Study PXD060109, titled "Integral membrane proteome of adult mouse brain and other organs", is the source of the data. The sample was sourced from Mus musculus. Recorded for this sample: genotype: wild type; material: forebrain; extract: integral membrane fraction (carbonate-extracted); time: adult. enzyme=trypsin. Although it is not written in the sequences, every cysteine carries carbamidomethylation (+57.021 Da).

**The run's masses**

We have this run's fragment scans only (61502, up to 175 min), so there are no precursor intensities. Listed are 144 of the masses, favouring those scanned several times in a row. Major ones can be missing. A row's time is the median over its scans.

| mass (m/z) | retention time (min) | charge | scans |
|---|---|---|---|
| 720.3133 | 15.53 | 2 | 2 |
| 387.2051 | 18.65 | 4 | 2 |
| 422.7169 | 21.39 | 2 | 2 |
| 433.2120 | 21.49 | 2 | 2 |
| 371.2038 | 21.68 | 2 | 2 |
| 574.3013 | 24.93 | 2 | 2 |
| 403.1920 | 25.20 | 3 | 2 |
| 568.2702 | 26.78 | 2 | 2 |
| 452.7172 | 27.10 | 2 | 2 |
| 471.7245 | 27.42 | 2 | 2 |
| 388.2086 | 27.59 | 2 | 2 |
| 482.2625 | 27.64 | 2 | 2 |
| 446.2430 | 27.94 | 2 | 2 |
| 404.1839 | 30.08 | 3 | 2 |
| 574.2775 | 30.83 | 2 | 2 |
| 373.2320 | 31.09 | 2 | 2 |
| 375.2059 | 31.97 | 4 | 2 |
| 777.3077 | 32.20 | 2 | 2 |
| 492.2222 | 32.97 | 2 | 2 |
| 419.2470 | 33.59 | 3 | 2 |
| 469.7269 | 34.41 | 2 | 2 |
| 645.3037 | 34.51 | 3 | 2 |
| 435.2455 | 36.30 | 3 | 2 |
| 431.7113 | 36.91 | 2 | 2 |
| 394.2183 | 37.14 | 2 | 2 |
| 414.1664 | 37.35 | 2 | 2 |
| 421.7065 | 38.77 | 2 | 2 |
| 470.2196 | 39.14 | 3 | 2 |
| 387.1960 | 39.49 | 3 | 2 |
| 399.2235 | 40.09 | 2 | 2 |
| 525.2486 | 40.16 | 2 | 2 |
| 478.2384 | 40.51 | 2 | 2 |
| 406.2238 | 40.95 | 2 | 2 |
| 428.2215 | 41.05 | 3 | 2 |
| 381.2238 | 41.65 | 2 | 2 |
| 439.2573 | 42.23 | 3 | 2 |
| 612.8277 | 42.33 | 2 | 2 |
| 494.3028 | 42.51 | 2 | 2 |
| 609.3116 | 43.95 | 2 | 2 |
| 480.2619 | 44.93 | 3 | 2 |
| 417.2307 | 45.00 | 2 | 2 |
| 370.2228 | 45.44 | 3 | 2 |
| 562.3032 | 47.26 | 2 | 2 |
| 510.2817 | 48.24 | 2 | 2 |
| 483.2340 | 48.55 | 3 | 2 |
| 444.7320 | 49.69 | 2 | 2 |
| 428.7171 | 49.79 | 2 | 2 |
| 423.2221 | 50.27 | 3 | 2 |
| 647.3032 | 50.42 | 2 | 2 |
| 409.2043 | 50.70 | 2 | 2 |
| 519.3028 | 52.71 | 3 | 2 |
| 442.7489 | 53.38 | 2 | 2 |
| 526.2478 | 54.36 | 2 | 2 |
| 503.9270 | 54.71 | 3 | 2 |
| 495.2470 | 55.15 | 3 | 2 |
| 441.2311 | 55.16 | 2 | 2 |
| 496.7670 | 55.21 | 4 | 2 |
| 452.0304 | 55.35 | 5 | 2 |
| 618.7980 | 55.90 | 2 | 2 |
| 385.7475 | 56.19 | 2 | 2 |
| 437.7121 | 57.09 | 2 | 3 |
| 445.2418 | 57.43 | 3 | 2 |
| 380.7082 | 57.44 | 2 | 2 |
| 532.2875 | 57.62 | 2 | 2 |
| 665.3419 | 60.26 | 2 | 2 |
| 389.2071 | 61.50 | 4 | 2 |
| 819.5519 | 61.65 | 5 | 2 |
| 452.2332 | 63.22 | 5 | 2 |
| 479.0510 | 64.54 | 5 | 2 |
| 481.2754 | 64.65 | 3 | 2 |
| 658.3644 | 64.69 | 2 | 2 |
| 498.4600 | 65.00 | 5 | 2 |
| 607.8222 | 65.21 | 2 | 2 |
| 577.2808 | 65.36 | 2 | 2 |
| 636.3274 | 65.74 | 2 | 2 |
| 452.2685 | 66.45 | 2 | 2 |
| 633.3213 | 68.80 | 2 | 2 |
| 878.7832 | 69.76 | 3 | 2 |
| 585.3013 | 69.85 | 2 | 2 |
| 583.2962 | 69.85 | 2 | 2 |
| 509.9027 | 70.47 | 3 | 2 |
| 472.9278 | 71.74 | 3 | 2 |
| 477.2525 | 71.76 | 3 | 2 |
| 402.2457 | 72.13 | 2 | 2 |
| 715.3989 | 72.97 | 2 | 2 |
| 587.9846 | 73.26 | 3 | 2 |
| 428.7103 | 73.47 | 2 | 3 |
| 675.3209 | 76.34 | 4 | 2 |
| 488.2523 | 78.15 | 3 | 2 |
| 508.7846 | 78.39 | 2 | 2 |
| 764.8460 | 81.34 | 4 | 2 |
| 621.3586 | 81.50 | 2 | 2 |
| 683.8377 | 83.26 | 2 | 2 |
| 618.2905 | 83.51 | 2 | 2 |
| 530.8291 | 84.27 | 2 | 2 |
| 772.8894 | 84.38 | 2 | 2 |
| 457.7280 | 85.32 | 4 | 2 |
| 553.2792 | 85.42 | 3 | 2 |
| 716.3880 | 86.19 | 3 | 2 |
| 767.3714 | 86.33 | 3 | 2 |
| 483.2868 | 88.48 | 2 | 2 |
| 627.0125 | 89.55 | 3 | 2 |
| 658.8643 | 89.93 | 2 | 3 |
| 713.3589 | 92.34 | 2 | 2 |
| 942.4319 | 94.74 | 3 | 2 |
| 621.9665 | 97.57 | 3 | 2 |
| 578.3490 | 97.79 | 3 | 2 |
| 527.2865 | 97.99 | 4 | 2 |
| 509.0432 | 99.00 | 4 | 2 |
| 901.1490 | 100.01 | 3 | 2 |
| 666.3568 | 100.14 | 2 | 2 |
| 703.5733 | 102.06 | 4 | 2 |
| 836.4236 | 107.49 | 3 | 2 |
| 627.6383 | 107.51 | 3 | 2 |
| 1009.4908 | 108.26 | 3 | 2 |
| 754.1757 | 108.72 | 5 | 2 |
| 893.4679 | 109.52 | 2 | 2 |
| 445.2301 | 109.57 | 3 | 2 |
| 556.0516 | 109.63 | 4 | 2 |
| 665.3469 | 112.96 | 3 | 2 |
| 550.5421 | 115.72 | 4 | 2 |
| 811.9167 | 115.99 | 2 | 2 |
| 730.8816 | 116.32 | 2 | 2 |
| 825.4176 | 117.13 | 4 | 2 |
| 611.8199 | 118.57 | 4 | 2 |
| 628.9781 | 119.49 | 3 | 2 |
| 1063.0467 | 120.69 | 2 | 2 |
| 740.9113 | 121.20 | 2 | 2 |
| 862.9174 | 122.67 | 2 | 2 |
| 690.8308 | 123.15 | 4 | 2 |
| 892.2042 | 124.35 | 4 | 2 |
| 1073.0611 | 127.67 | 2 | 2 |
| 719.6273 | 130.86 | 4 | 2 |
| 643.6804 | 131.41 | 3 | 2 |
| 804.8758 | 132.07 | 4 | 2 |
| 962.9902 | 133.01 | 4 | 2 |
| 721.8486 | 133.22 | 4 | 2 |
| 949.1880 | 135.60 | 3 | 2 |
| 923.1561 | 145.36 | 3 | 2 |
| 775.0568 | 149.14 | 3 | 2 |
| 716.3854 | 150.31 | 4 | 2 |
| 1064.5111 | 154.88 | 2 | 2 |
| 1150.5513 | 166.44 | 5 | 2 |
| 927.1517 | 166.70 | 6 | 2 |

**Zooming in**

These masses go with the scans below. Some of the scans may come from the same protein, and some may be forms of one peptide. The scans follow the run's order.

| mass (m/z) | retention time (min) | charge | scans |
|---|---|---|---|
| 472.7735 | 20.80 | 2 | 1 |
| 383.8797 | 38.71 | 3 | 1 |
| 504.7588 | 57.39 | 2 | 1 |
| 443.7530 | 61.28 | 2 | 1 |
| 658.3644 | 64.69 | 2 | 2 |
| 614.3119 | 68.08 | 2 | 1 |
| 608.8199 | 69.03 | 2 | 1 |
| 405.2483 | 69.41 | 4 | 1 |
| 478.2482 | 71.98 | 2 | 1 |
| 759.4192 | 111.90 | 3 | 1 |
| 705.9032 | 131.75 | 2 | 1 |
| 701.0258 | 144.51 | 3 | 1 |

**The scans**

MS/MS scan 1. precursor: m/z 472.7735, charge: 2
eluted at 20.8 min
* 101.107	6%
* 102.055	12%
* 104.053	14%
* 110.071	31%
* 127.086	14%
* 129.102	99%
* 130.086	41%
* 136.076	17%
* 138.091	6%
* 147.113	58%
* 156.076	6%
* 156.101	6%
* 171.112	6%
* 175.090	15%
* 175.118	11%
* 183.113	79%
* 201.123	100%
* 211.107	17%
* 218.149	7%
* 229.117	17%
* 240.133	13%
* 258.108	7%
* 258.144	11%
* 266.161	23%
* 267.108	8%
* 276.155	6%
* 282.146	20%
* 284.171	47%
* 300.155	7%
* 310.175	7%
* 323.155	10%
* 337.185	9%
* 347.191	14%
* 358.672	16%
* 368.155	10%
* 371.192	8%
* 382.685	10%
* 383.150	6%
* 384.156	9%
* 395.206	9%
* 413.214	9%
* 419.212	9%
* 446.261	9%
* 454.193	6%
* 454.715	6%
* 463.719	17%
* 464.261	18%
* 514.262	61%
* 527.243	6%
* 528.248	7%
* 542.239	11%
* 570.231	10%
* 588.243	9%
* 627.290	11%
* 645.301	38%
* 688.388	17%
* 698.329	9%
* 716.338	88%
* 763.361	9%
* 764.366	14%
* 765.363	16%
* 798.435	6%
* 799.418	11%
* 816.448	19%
Peak annotations:
| m/z | ion |
|---|---|
| 129.102 | y1-18 |
| 147.113 | y1 |
| 130.086 | y1-17 |
| 816.448 | y7 |
| 464.261 | p-17^2 |
| 688.388 | y6 |
| 347.191 | y3 |
| 240.133 | b2-17 |
| 102.055 | immonium E |
| 258.144 | y2-18 |
| 799.418 | y7-17 |
| 446.261 | y4 |
| 276.155 | y2 |
| 798.435 | b7 |
| 101.107 | a1 |
Best match: KQEIVAEK (near certain, 99%)
Probable second peptide in the scan: EVAMTEHK (2+, m/z 472.73): b2 229.117, y2 284.171, b3 300.155, y3 413.214, y4 514.262, y5 645.301, y6 716.338

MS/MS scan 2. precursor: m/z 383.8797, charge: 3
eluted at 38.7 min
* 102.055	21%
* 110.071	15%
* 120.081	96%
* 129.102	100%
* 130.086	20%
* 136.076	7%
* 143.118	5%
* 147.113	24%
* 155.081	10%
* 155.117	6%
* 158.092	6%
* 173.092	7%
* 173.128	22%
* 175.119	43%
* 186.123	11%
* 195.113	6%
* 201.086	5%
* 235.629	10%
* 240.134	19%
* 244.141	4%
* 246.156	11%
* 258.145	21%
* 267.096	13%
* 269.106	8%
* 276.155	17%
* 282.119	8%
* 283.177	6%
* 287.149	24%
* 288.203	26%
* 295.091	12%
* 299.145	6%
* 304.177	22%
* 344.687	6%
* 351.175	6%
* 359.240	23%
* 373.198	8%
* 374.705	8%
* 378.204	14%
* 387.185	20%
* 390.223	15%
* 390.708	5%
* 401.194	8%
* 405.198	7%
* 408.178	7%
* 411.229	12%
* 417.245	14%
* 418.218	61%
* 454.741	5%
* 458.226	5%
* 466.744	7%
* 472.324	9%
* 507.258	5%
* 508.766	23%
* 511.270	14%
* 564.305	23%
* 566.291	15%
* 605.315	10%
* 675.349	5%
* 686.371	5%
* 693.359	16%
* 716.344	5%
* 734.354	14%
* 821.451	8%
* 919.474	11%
Peak annotations:
| m/z | ion |
|---|---|
| 120.081 | immonium F |
| 175.119 | y1 |
| 288.203 | y2 |
| 102.055 | immonium E |
| 387.185 | internal EKE |
| 693.359 | y5 |
| 378.204 | p-17^3 |
| 417.245 | y3 |
| 511.270 | y8^2 |
| 411.229 | y6^2 |
| 821.451 | y6 |
| 466.744 | y7-18^2 |
| 158.092 | y1-17 |
| 675.349 | y5-18 |
| 458.226 | internal AEKE |
Best match: KAEKEFELR (near certain, 98%)
Probable second peptide in the scan: FRNPPGKESLEEK (4+, m/z 383.45): y1 147.113, y2 276.155, b2 304.177, y3 405.198, b3 418.218, y5 605.315, y6 734.354, y8 919.474

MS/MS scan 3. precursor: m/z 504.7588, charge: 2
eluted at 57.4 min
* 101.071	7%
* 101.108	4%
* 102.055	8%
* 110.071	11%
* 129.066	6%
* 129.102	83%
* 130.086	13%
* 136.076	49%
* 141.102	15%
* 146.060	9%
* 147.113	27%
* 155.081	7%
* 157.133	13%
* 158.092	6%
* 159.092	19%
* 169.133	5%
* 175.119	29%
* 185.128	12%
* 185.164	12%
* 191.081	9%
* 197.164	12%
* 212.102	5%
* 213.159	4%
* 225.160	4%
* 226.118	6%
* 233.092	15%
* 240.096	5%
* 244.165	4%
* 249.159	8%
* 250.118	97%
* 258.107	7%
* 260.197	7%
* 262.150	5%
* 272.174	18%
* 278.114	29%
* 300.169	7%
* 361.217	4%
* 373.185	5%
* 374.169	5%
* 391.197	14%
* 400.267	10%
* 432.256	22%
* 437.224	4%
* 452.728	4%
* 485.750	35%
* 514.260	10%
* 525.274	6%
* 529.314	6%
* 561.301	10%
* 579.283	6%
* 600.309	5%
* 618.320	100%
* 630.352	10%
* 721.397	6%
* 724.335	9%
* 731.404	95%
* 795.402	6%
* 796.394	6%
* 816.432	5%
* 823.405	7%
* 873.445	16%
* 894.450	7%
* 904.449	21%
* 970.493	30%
Peak annotations:
| m/z | ion |
|---|---|
| 618.320 | y6 |
| 250.118 | a2 |
| 731.404 | y7 |
| 136.076 | immonium Y |
| 278.114 | b2 |
| 175.119 | y1 |
| 432.256 | y4 |
| 391.197 | b3 |
| 561.301 | y5 |
| 102.055 | immonium E |
| 258.107 | internal GEA |
| 158.092 | y1-17 |
| 373.185 | b3-18 |
| 600.309 | y6-18 |
| 374.169 | b3-17 |
| 262.150 | y2 |
| 240.096 | internal GEA-18 |
| 361.217 | y3 |
Best match: NYLGEAVSR (near certain, 99%)
Probable second peptide in the scan: KIIWPGGETEKPR (3+, m/z 504.28): y3 400.267, y5 630.352, y8 873.445, y9 970.493

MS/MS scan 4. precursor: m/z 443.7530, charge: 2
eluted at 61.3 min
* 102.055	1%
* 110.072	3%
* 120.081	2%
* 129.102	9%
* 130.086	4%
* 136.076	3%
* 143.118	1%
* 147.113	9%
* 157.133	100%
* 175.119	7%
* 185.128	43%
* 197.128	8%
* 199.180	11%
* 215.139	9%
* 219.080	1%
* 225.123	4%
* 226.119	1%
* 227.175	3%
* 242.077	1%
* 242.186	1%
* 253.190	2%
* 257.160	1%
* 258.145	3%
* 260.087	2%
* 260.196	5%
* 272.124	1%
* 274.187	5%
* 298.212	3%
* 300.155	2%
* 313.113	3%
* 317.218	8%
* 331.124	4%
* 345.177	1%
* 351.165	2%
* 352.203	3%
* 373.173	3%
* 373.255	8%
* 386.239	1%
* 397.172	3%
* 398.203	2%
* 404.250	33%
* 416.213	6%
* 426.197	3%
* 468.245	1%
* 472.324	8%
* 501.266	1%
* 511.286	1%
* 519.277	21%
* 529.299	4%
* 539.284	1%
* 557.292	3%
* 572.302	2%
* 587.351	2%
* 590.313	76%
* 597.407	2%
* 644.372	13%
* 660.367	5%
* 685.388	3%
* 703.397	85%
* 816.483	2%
Peak annotations:
| m/z | ion |
|---|---|
| 644.372 | y6 |
| 215.139 | a2 |
| 373.255 | y3 |
| 472.324 | y4 |
| 175.119 | y1 |
| 274.187 | y2 |
| 225.123 | b2-18 |
| 397.172 | b4-18 |
| 587.351 | y5 |
| 300.155 | b3 |
| 102.055 | a1 |
| 257.160 | y2-17 |
Best match: ELGDVVVR (very likely, 90%)
Probable second peptide in the scan: ALIADSGLK (2+, m/z 444.26): y1 147.113, b2 185.128, y2 260.196, b3 298.212, y3 317.218, y4 404.250, y5 519.277, y6 590.313, y7 703.397, y8 816.483

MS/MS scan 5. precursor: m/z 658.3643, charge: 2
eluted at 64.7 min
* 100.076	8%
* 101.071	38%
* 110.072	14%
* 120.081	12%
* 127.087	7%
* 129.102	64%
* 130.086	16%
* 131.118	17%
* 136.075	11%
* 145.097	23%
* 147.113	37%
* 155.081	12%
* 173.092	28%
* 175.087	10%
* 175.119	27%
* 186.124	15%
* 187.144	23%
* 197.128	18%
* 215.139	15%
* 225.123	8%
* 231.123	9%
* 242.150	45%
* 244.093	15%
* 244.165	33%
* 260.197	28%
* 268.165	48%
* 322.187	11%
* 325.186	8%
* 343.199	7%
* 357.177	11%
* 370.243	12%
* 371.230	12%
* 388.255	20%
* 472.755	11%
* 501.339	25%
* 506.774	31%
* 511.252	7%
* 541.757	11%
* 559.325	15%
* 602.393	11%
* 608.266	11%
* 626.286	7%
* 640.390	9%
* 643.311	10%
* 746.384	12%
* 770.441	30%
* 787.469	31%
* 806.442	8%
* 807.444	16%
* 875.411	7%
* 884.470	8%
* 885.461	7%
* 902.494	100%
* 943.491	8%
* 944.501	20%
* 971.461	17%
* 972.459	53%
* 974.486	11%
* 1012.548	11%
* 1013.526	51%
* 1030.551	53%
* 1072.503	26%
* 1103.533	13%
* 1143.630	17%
Peak annotations:
| m/z | ion |
|---|---|
| 902.494 | y8 |
| 129.102 | y1-18 |
| 1030.551 | y9 |
| 1013.526 | y9-17 |
| 268.165 | b3-18 |
| 242.150 | internal IQ |
| 101.071 | immonium Q |
| 147.113 | y1 |
| 506.774 | y9-18^2 |
| 787.469 | y7 |
| 770.441 | y7-17 |
| 260.197 | y2 |
| 173.092 | b2 |
| 501.339 | y4 |
| 187.144 | internal TI-28 |
| 145.097 | a2 |
| 388.255 | y3 |
| 197.128 | internal TI-18 |
| 1143.630 | y10 |
| 130.086 | y1-17 |
| 215.139 | internal TI |
| 244.093 | internal QD |
| 371.230 | y3-17 |
| 370.243 | y3-18 |
| 155.081 | b2-18 |
| 357.177 | internal IQD |
| 1012.548 | y9-18 |
| 325.186 | internal TIQ-18 |
| 885.461 | y8-17 |
| 511.252 | b5-18 |
| 343.199 | internal TIQ |
Best match: ATIQDQGTLQIK (near certain, 99%)

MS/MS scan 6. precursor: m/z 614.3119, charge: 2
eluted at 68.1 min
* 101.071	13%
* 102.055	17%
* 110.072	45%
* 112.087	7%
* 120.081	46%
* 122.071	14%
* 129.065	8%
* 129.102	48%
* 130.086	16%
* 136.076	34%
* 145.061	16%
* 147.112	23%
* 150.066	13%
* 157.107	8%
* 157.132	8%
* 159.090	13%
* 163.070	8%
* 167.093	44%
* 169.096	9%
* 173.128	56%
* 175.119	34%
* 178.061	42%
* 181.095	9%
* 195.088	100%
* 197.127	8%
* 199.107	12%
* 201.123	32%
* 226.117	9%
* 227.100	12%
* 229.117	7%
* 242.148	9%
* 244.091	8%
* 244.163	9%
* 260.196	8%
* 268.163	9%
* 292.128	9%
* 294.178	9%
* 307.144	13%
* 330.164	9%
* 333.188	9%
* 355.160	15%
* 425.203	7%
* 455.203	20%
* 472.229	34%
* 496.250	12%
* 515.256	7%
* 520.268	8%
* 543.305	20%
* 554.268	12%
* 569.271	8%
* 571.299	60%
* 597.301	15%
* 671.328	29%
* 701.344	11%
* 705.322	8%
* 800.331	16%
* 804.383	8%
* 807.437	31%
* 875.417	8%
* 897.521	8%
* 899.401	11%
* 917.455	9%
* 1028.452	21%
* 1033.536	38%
Peak annotations:
| m/z | ion |
|---|---|
| 195.088 | b2 |
| 129.102 | y1-18 |
| 110.072 | immonium H |
| 167.093 | a2 |
| 1033.536 | y8 |
| 136.076 | immonium Y |
| 807.437 | y6 |
| 147.112 | y1 |
| 102.055 | immonium E |
| 130.086 | y1-17 |
| 159.090 | immonium W |
| 496.250 | y3 |
| 701.344 | internal PEPTIY |
| 333.188 | y2 |
| 425.203 | internal PEPT |
Best match: GHPEPTIYWK (near certain, 98%)

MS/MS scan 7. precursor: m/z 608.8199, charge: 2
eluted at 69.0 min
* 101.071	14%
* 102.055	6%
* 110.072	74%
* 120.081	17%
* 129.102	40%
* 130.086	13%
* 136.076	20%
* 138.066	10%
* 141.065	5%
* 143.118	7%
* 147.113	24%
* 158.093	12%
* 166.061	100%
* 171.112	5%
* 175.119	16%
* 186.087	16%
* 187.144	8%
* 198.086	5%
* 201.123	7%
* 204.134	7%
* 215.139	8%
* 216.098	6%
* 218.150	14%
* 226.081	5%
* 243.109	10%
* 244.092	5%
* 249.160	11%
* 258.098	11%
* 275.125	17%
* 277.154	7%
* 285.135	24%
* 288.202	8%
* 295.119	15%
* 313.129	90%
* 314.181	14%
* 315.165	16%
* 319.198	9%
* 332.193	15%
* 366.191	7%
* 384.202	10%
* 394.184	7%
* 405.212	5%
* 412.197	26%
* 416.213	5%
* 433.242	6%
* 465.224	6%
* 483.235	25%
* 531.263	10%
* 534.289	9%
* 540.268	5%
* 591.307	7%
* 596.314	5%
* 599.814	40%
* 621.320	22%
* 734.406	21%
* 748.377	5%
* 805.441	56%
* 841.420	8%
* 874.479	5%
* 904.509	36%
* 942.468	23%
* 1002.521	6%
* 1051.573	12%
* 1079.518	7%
Peak annotations:
| m/z | ion |
|---|---|
| 599.814 | p-18^2 |
| 129.102 | y1-18 |
| 147.113 | y1 |
| 218.150 | y2 |
| 101.071 | a1 |
| 130.086 | y1-17 |
| 243.109 | b2 |
| 201.123 | y2-17 |
| 102.055 | immonium E |
| 226.081 | b2-17 |
Best match: QNAEMQLAIAK (very likely, 90%)

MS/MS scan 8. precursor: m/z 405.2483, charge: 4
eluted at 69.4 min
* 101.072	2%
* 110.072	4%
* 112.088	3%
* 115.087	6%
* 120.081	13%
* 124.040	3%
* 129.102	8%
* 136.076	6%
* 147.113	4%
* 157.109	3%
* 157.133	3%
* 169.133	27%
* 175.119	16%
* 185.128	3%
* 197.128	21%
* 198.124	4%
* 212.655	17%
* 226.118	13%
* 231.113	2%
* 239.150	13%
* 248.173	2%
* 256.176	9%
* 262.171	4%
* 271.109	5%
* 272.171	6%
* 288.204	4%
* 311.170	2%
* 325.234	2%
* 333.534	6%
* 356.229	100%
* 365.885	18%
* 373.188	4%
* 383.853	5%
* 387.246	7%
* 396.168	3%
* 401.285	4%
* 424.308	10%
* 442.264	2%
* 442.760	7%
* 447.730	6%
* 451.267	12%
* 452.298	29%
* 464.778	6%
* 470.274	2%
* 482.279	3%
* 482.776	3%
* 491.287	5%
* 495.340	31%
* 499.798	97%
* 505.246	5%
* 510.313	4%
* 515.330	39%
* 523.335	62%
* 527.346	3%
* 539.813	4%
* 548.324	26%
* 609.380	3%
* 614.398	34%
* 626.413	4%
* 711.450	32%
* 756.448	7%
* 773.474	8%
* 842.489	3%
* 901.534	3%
Peak annotations:
| m/z | ion |
|---|---|
| 499.798 | y8^2 |
| 523.335 | b5 |
| 495.340 | a5 |
| 452.298 | b4 |
| 548.324 | y9^2 |
| 365.885 | y9^3 |
| 175.119 | y1 |
| 120.081 | b2-17^2 |
| 226.118 | internal PQ |
| 239.150 | b2-17 |
| 451.267 | y7^2 |
| 256.176 | b2 |
| 773.474 | y6 |
| 442.760 | y7-17^2 |
| 756.448 | y6-17 |
| 387.246 | y6^2 |
| 333.534 | y8^3 |
| 272.171 | y2 |
| 491.287 | y8-17^2 |
| 539.813 | y9-17^2 |
| 626.413 | y5 |
| 373.188 | internal PQF |
| 198.124 | internal PQ-28 |
| 262.171 | b5^2 |
| 510.313 | y4-17 |
| 527.346 | y4 |
| 112.088 | immonium R-17 |
| 609.380 | y5-17 |
| 901.534 | y7 |
| 157.109 | y1-18 |
| 101.072 | immonium Q |
| 325.234 | a3 |
Best match: VRPVAPPQFVVRPR (near certain, 99%)
Probable second peptide in the scan: VPVNLLR (2+, m/z 405.76): b2 197.128, y2 288.204, y3 401.285, y4 515.330, y5 614.398, y6 711.450

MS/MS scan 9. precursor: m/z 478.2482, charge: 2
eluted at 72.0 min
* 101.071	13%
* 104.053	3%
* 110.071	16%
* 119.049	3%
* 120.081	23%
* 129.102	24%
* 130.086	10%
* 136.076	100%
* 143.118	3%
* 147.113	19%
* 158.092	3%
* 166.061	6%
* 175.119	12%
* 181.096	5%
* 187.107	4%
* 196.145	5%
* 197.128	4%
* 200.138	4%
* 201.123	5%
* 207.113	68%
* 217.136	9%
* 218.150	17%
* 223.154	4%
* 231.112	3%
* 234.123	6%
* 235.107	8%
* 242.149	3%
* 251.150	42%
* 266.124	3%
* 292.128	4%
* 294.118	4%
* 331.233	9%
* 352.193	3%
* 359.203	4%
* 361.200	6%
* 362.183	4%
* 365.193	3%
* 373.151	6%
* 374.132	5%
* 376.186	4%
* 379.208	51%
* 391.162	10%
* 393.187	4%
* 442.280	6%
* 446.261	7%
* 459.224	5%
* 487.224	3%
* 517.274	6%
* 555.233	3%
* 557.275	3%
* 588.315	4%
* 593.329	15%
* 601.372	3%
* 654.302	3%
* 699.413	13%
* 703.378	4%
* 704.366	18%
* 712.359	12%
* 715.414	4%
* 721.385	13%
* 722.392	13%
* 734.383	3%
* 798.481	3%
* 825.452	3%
Peak annotations:
| m/z | ion |
|---|---|
| 136.076 | immonium Y |
| 207.113 | a2 |
| 129.102 | y1-18 |
| 120.081 | immonium F |
| 147.113 | y1 |
| 704.366 | y6-17 |
| 218.150 | y2 |
| 593.329 | y5 |
| 721.385 | y6 |
| 101.071 | immonium Q |
| 391.162 | internal QFD |
| 130.086 | y1-17 |
| 331.233 | y3 |
| 235.107 | b2 |
| 446.261 | y4 |
| 361.200 | y6^2 |
| 201.123 | y2-17 |
| 292.128 | internal YQ |
| 703.378 | y6-18 |
| 200.138 | y2-18 |
| 376.186 | internal FDI |
| 352.193 | y6-18^2 |
Best match: AYQFDIAK (near certain, 99%)

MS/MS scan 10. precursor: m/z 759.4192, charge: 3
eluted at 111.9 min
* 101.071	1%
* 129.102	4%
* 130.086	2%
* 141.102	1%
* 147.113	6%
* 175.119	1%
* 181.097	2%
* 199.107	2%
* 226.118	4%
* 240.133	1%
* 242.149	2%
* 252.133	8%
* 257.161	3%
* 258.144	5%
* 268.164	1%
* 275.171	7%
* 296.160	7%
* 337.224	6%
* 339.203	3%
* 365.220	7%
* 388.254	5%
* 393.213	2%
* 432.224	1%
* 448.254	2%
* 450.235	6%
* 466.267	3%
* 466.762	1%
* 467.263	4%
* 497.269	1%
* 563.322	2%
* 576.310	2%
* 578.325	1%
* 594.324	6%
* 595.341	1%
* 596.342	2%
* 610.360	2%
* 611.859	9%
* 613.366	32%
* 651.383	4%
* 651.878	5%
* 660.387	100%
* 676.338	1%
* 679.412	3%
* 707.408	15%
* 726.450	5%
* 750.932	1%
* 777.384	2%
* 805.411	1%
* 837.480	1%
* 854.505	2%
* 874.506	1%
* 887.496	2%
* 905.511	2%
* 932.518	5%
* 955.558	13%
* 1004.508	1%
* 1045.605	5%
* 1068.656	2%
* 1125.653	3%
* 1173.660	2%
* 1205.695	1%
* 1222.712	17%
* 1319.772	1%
Peak annotations:
| m/z | ion |
|---|---|
| 660.387 | b6 |
| 777.384 | y6 |
| 1173.660 | b11 |
| 101.071 | immonium Q |
| 578.325 | b11-18^2 |
| 175.119 | y1 |
| 874.506 | b8 |
| 676.338 | y5 |
| 1004.508 | y8 |
Best match: LHNPVVLTPTTVQVTWTVDR (very likely, 90%)

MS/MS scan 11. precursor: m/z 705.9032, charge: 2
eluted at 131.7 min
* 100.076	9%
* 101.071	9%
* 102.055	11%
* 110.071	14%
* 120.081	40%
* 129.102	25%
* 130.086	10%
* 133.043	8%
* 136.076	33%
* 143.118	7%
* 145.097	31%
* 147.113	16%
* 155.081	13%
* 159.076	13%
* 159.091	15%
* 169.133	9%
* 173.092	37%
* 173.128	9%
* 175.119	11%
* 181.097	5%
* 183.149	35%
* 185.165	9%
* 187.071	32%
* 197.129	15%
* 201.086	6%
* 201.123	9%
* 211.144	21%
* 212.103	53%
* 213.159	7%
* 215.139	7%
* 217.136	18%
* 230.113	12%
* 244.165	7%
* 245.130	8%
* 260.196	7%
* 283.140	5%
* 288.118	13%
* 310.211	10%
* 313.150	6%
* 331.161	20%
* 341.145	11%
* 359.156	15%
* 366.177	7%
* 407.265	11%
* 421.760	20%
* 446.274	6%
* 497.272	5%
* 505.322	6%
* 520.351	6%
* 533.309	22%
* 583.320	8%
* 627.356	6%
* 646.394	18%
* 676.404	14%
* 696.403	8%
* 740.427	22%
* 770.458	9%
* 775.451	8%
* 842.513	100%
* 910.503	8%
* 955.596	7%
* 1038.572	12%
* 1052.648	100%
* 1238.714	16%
Peak annotations:
| m/z | ion |
|---|---|
| 1052.648 | y9 |
| 842.513 | y7 |
| 212.103 | b3-18 |
| 173.092 | b2 |
| 183.149 | internal PL-28 |
| 187.071 | internal GE |
| 145.097 | a2 |
| 129.102 | y1-18 |
| 533.309 | y4 |
| 211.144 | internal PL |
| 331.161 | a4 |
| 421.760 | y7^2 |
| 646.394 | y5 |
| 147.113 | y1 |
| 1238.714 | y11 |
| 159.091 | immonium W |
| 359.156 | b4 |
| 197.129 | internal PV |
| 288.118 | internal TGE |
| 159.076 | internal TG |
| 155.081 | b2-18 |
| 230.113 | b3 |
| 407.265 | internal PLPV |
| 341.145 | b4-18 |
| 102.055 | immonium E |
| 310.211 | internal LPV |
| 130.086 | y1-17 |
| 201.123 | internal IS |
| 185.165 | internal VI-28 |
| 173.128 | internal IS-28 |
| 169.133 | internal PV-28 |
| 583.320 | internal PVISW |
| 696.403 | internal PVISWL |
| 260.196 | y2 |
| 955.596 | y8 |
| 213.159 | internal VI |
| 520.351 | internal PLPVI |
| 446.274 | y3 |
Best match: ATGEPLPVISWLK (near certain, 99%)

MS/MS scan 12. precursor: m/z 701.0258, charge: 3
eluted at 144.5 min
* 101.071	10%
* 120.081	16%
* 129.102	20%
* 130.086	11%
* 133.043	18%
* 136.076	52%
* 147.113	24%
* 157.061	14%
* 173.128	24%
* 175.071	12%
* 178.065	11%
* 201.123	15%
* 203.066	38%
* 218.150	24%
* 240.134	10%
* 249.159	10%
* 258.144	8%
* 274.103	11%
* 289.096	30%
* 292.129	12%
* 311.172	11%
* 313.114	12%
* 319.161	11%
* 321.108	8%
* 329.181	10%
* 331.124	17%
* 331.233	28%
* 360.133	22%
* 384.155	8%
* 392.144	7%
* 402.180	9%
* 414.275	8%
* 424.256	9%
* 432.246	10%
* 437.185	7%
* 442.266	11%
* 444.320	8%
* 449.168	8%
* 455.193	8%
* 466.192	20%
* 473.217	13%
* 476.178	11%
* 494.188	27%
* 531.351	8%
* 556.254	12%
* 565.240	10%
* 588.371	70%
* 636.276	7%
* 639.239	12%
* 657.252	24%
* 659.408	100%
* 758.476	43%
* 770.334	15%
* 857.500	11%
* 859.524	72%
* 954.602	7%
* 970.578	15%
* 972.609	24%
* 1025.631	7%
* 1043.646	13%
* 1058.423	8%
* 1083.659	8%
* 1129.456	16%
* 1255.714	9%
Peak annotations:
| m/z | ion |
|---|---|
| 659.408 | y7 |
| 859.524 | y9 |
| 588.371 | y6 |
| 136.076 | immonium Y |
| 758.476 | y8 |
| 203.066 | b2 |
| 289.096 | internal CQ |
| 331.233 | y3 |
| 494.188 | b5 |
| 218.150 | y2 |
| 972.609 | y10 |
| 147.113 | y1 |
| 657.252 | b6 |
| 360.133 | internal CQA |
| 466.192 | a5 |
| 129.102 | y1-18 |
| 133.043 | immonium C(cam) |
| 331.124 | b4 |
| 1129.456 | b10 |
| 201.123 | y2-17 |
| 770.334 | b7 |
| 1043.646 | y11 |
| 473.217 | internal ICQA |
| 292.129 | internal AGY |
| 175.071 | a2 |
| 639.239 | b6-18 |
| 313.114 | b4-18 |
| 476.178 | b5-18 |
| 130.086 | y1-17 |
| 274.103 | b3 |
| 329.181 | internal TVAG |
| 240.134 | internal GSI-18 |
| 565.240 | internal YICQ |
| 101.071 | immonium Q |
| 402.180 | internal ICQ |
| 384.155 | internal GYY |
| 444.320 | y4 |
| 1058.423 | b9 |
| 455.193 | internal AGYY |
| 531.351 | y5 |
| 258.144 | internal GSI |
| 437.185 | internal YIC |
| 1025.631 | y11-18 |
| 954.602 | y10-18 |
Best match: SDAGYYICQALTVAGSILAK (near certain, 99%)

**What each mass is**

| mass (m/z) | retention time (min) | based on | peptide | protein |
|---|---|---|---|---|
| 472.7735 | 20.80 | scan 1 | KQEIVAEK | Coro1c |
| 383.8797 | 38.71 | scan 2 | KAEKEFELR | Stim2 |
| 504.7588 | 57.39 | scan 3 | NYLGEAVSR | Robo2 |
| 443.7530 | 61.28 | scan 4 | ELGDVVVR | Robo2 |
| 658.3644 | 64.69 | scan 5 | ATIQDQGTLQIK | Robo2 |
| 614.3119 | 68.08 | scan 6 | GHPEPTIYWK | Robo2 |
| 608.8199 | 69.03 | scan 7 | QNAEMQLAIAK | Stim2 |
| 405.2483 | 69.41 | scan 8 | VRPVAPPQFVVRPR | Robo2 |
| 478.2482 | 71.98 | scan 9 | AYQFDIAK | Robo2 |
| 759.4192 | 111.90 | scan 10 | LHNPVVLTPTTVQVTWTVDR | Robo2 |
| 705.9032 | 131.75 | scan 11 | ATGEPLPVISWLK | Robo2 |
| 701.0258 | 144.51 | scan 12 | SDAGYYICQALTVAGSILAK | Robo2 |

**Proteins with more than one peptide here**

- Scans 2 and 7: 2 peptides of Stromal interaction molecule 2 (Stim2, P83093). These scans cover residues 334-342 and 371-381 of its 746 residues.
- Scans 3, 4, 5, 6, 8, 9, 10, 11 and 12: 9 peptides of Roundabout homolog 2 (Robo2, Q7TPD3). These scans cover residues 114-122, 159-168, 312-325, 388-407, 445-457, 469-480, 637-664 and 1178-1185 of its 1470 residues.